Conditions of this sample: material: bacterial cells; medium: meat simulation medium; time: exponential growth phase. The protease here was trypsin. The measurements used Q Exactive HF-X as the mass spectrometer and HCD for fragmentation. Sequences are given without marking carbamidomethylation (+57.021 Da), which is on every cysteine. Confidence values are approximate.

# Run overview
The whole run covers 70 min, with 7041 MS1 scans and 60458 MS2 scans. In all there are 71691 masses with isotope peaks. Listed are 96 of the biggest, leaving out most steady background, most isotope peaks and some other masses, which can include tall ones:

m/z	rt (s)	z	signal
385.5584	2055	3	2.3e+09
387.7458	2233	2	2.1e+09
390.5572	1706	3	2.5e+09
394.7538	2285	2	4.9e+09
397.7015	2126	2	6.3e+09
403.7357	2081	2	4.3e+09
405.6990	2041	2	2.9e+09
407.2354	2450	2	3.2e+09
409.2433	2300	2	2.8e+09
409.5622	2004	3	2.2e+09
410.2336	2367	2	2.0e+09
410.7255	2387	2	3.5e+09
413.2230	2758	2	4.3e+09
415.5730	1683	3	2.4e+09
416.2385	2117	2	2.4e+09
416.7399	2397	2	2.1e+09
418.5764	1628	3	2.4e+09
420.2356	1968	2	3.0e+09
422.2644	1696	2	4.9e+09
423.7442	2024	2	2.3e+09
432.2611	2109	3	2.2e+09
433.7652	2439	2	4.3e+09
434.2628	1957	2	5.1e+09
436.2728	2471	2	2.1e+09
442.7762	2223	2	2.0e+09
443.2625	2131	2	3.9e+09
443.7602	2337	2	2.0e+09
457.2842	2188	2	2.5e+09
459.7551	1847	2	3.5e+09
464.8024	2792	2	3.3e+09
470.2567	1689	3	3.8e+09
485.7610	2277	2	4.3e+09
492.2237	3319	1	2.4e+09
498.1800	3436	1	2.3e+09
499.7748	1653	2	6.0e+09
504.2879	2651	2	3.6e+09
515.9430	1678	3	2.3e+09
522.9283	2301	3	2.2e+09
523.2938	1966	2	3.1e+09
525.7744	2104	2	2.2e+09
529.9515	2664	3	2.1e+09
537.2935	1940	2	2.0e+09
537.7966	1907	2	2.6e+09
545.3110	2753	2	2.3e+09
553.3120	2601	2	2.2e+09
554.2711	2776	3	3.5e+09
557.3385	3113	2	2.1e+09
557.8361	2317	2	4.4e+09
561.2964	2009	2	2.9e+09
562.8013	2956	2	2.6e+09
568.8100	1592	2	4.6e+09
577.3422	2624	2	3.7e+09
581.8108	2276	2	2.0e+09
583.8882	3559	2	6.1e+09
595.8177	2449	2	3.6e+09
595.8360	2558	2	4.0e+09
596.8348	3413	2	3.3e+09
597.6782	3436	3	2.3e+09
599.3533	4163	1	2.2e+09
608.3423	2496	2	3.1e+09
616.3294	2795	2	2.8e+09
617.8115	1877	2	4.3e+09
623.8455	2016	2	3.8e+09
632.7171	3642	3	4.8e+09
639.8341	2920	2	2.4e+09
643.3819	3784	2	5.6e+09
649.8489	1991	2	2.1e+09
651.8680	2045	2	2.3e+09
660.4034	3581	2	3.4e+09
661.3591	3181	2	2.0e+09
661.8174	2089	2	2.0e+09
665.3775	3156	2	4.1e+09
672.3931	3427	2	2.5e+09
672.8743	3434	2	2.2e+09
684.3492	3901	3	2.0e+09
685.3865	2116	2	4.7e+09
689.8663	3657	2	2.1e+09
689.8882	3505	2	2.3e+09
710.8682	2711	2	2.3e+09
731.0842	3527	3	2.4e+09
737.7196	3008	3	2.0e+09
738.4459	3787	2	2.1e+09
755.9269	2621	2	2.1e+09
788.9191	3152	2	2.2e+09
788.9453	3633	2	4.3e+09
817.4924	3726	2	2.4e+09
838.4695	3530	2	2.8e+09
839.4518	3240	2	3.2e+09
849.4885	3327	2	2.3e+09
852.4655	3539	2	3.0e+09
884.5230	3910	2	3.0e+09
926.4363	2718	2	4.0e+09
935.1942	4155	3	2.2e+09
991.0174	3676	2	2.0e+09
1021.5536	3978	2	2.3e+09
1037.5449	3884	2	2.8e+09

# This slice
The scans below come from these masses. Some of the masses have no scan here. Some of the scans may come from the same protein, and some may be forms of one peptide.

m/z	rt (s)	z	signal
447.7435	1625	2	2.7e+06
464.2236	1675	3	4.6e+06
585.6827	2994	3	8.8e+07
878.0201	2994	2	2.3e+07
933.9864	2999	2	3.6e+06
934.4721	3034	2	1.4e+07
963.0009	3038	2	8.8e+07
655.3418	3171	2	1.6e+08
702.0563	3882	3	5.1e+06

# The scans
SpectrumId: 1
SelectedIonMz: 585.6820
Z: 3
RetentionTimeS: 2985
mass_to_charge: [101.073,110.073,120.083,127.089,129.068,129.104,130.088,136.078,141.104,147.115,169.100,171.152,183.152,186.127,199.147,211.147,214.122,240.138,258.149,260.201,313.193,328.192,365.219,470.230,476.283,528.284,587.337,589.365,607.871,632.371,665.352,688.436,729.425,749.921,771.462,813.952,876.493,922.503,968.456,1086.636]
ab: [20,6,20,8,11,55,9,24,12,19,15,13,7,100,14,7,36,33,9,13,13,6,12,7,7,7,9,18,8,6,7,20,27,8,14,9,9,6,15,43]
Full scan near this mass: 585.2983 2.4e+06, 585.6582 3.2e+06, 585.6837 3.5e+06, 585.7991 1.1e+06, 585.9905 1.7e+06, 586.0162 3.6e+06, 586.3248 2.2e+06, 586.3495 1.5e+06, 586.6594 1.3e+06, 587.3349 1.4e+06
Peptide call: NVVVEKPIFPTAAELK
Confidence: confident, 99%
Alternatives: nothing close
Protein: Gfo/Idh/MocA family oxidoreductase (BTBSAS_160018, A0A1D2KBP8)
Fragment ions:
  147.12 y1
  260.20 y2
  632.37 y6
  729.43 y7
  365.22 y7(2+)
  876.49 y8
  1086.64 y10
  607.87 y11(2+)
  771.46 y14(2+)
  214.12 b2
  313.19 b3
  129.10 y1-18
  130.09 y1-17
  186.13 a2
  171.15 internal VV-28
  183.15 internal PI-28
  199.15 internal VV
  211.15 internal PI
  240.14 internal EK-18
  258.15 internal EK
  328.19 internal VVE
  470.23 internal PTAAE
  120.08 imm. F

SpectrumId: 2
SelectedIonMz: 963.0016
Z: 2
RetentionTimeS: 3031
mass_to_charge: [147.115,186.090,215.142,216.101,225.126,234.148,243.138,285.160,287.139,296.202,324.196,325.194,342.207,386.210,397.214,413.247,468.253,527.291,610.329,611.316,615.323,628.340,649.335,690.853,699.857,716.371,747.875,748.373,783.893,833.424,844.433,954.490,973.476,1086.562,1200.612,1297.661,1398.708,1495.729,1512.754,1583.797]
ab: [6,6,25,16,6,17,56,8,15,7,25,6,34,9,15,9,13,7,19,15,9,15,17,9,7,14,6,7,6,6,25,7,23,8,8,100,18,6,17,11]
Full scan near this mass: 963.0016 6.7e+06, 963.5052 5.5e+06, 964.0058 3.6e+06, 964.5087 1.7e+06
Peptide call: ELVANTPNIEGATFAYSK
Confidence: confident, 99%
Alternatives: nothing close
Protein: Gfo/Idh/MocA family oxidoreductase (BTBSAS_160018, A0A1D2KBP8)
Fragment ions:
  147.12 y1
  234.15 y2
  397.21 y3
  468.25 y4
  615.32 y5
  716.37 y6
  844.43 y8
  973.48 y9
  1086.56 y10
  1200.61 y11
  1297.66 y12
  649.34 y12(2+)
  1398.71 y13
  699.86 y13(2+)
  1512.75 y14
  1583.80 y15
  243.14 b2
  342.21 b3
  413.25 b4
  527.29 b5
  628.34 b6
  690.85 y13-18(2+)
  1495.73 y14-17
  747.88 y14-18(2+)
  748.37 y14-17(2+)
  783.89 y15-17(2+)
  833.42 y16-17(2+)
  225.13 b2-18
  324.20 b3-18
  610.33 b6-18
  611.32 b6-17
  215.14 a2
  954.49 prec-17(2+)
  186.09 internal AN
  216.10 internal NT
  285.16 internal VAN
  287.14 internal ANT
  325.19 internal PNI
  386.21 internal VANT

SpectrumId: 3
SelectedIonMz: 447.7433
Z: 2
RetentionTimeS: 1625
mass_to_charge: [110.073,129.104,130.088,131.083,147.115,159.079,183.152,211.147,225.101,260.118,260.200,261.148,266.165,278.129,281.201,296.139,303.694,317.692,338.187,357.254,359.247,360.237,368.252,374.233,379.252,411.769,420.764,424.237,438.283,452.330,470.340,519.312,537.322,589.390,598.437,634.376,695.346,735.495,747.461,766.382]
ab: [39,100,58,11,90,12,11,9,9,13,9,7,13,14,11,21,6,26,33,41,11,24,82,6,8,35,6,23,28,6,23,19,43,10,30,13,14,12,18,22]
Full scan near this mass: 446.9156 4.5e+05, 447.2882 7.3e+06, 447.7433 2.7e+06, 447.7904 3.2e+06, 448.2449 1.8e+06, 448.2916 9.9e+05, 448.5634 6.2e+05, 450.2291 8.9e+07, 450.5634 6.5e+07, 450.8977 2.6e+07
Peptide call: unassigned

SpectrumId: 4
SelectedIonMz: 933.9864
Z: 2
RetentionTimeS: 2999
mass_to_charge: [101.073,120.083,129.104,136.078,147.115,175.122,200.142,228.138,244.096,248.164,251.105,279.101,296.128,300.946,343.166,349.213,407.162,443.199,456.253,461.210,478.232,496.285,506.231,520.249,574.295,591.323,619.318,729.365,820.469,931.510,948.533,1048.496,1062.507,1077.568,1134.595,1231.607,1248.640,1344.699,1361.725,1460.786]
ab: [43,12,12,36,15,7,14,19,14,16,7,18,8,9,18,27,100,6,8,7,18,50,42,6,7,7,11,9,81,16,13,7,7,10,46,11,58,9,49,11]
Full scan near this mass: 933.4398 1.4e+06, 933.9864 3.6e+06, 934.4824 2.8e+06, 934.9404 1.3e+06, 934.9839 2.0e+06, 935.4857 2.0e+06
Peptide call: YDQVLNGEQPNIFTTK
Confidence: fairly confident, 90%
Alternatives: nothing close
Protein: Gfo/Idh/MocA family oxidoreductase (BTBSAS_160018, A0A1D2KBP8)
Fragment ions:
  147.12 y1
  248.16 y2
  349.21 y3
  496.29 y4
  820.47 y7
  948.53 y8
  1077.57 y9
  1134.60 y10
  1248.64 y11
  1361.73 y12
  1460.79 y13
  279.10 b2
  407.16 b3
  506.23 b4
  619.32 b5
  129.10 y1-18
  931.51 y8-17
  1231.61 y11-17
  1344.70 y12-17
  251.11 a2
  591.32 a5
  200.14 internal QV-28
  228.14 internal QV
  244.10 internal DQ
  343.17 internal DQV
  456.25 internal DQVL
  101.07 imm. Q
  120.08 imm. F
  136.08 imm. Y

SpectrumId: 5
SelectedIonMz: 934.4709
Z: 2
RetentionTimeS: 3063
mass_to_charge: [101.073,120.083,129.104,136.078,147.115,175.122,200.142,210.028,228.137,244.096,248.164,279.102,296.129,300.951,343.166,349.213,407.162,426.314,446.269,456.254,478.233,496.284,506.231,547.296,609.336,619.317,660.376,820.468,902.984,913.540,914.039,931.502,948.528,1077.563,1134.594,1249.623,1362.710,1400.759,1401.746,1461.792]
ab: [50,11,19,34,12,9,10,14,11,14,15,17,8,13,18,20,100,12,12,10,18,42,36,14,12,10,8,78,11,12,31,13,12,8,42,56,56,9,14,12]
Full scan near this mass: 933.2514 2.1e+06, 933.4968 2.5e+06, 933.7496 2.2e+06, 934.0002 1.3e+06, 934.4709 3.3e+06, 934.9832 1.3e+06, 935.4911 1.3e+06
Relative to scan 4, the neutral mass is about 0.97 Da heavier. The peaks in common include that scan's y1, y2, y3, y4, y7, y8, y9 and y10. Shifted by that mass: that scan's y11 to 1249.62, y12 to 1362.71.
Peptide call: YDQVLN[Deamidated]GEQPNIFTTK
Confidence: confident, 99%
Alternatives: nothing close
Protein: Gfo/Idh/MocA family oxidoreductase (BTBSAS_160018, A0A1D2KBP8)
Fragment ions:
  147.12 y1
  248.16 y2
  349.21 y3
  496.28 y4
  820.47 y7
  948.53 y8
  1077.56 y9
  1134.59 y10
  1249.62 y11
  1362.71 y12
  279.10 b2
  407.16 b3
  506.23 b4
  619.32 b5
  129.10 y1-18
  931.50 y8-17
  478.23 a4
  200.14 internal QV-28
  228.14 internal QV
  244.10 internal DQ
  343.17 internal DQV
  456.25 internal DQVL
  101.07 imm. Q
  120.08 imm. F
  136.08 imm. Y

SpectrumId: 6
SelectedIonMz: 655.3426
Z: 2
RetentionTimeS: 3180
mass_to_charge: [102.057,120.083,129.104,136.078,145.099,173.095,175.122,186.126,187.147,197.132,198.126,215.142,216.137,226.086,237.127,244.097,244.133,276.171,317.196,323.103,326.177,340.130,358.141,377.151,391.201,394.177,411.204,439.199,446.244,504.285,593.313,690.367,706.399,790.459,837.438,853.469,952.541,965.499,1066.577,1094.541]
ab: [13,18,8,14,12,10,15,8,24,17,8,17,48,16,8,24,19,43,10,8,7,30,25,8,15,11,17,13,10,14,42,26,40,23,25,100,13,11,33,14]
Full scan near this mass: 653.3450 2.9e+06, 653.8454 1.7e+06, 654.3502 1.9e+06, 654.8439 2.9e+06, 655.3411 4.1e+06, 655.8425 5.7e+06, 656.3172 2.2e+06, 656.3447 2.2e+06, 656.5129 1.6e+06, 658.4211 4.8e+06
Peptide call: ENNVFIFEAAR
Confidence: confident, 99%
Alternatives: nothing close
Protein: Gfo/Idh/MocA family oxidoreductase (BTBSAS_160018, A0A1D2KBP8)
Fragment ions:
  175.12 y1
  317.20 y3
  446.24 y4
  593.31 y5
  706.40 y6
  853.47 y7
  952.54 y8
  1066.58 y9
  244.10 b2
  358.14 b3
  226.09 b2-18
  340.13 b3-18
  439.20 b4-18
  102.06 a1
  120.08 imm. F
Probable co-eluting peptide: LTEQFWLDTR (2+, m/z 654.84): b2 215.14, y2 276.17, y3 391.20, y4 504.29, y5 690.37, y6 837.44, y7 965.50, y8 1094.54

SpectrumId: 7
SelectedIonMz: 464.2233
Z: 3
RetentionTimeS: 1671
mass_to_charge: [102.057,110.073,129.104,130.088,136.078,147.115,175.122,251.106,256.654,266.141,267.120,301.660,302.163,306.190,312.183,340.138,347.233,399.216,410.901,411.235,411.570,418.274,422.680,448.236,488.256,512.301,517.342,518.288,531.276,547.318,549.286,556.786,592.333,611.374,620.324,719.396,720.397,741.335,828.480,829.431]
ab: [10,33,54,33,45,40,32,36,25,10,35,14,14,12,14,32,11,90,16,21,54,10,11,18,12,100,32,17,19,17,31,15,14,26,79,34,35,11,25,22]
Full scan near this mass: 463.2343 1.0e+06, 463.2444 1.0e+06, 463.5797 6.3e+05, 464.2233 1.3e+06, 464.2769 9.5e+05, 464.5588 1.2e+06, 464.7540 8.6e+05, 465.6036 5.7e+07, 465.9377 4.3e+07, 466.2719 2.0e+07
Peptide call: DYHHYQAESIK
Confidence: confident, 99%
Alternatives: nothing close
Protein: Phospholipid kinase (CNY62_08105, A0A1D2LW55)
Fragment ions:
  147.12 y1
  347.23 y3
  547.32 y5
  488.26 y8(2+)
  556.79 y9(2+)
  422.68 b6(2+)
  129.10 y1-18
  130.09 y1-17
  251.11 a2
  102.06 imm. E
  110.07 imm. H
  136.08 imm. Y

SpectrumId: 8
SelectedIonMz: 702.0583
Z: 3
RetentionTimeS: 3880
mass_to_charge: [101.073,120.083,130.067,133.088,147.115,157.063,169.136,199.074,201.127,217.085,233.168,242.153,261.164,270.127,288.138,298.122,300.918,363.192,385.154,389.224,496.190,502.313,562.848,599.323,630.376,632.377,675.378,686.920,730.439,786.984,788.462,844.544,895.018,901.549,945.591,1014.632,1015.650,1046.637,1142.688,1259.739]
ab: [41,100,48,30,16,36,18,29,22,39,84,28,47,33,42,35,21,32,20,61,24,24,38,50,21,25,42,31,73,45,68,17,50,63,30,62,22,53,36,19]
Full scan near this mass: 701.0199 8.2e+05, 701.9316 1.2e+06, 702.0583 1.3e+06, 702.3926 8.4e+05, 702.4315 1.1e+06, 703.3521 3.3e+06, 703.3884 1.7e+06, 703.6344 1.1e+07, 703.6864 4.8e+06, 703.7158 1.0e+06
Peptide call: EWSELSLNVTTLVESLRK
Confidence: confident, 99%
Alternatives: nothing close
Protein: Gfo/Idh/MocA family oxidoreductase (BTBSAS_160018, A0A1D2KBP8)
Fragment ions:
  147.12 y1
  632.38 y5
  844.54 y7
  945.59 y8
  1046.64 y9
  1259.74 y11
  630.38 y11(2+)
  686.92 y12(2+)
  730.44 y13(2+)
  786.98 y14(2+)
  895.02 y16(2+)
  298.12 b2-18
  385.15 b3-18
  288.14 a2
Probable co-eluting peptide: FLQLLLNVVSEK (2+, m/z 701.93): b2 261.16, y3 363.19, b3 389.22, b4 502.31, y6 675.38, y7 788.46, y8 901.55, y9 1014.63, y10 1142.69

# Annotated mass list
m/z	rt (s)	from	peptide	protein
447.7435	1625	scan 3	unassigned	-
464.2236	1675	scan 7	DYHHYQAESIK	Phospholipid kinase (A0A1D2LW55)
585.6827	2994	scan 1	NVVVEKPIFPTAAELK	Gfo/Idh/MocA family oxidoreductase (A0A1D2KBP8)
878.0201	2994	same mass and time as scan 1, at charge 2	NVVVEKPIFPTAAELK	Gfo/Idh/MocA family oxidoreductase (A0A1D2KBP8)
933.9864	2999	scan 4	YDQVLNGEQPNIFTTK	Gfo/Idh/MocA family oxidoreductase (A0A1D2KBP8)
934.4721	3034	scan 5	YDQVLN[Deamidated]GEQPNIFTTK	Gfo/Idh/MocA family oxidoreductase (A0A1D2KBP8)
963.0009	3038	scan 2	ELVANTPNIEGATFAYSK	Gfo/Idh/MocA family oxidoreductase (A0A1D2KBP8)
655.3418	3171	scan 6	ENNVFIFEAAR	Gfo/Idh/MocA family oxidoreductase (A0A1D2KBP8)
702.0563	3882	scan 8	EWSELSLNVTTLVESLRK	Gfo/Idh/MocA family oxidoreductase (A0A1D2KBP8)

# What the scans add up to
- Scans 1, 2, 4, 5, 6 and 8: 5 peptides of Gfo/Idh/MocA family oxidoreductase (BTBSAS_160018, A0A1D2KBP8). These scans cover residues 91-106, 114-124, 136-153, 158-173 and 307-324 of its 331 residues.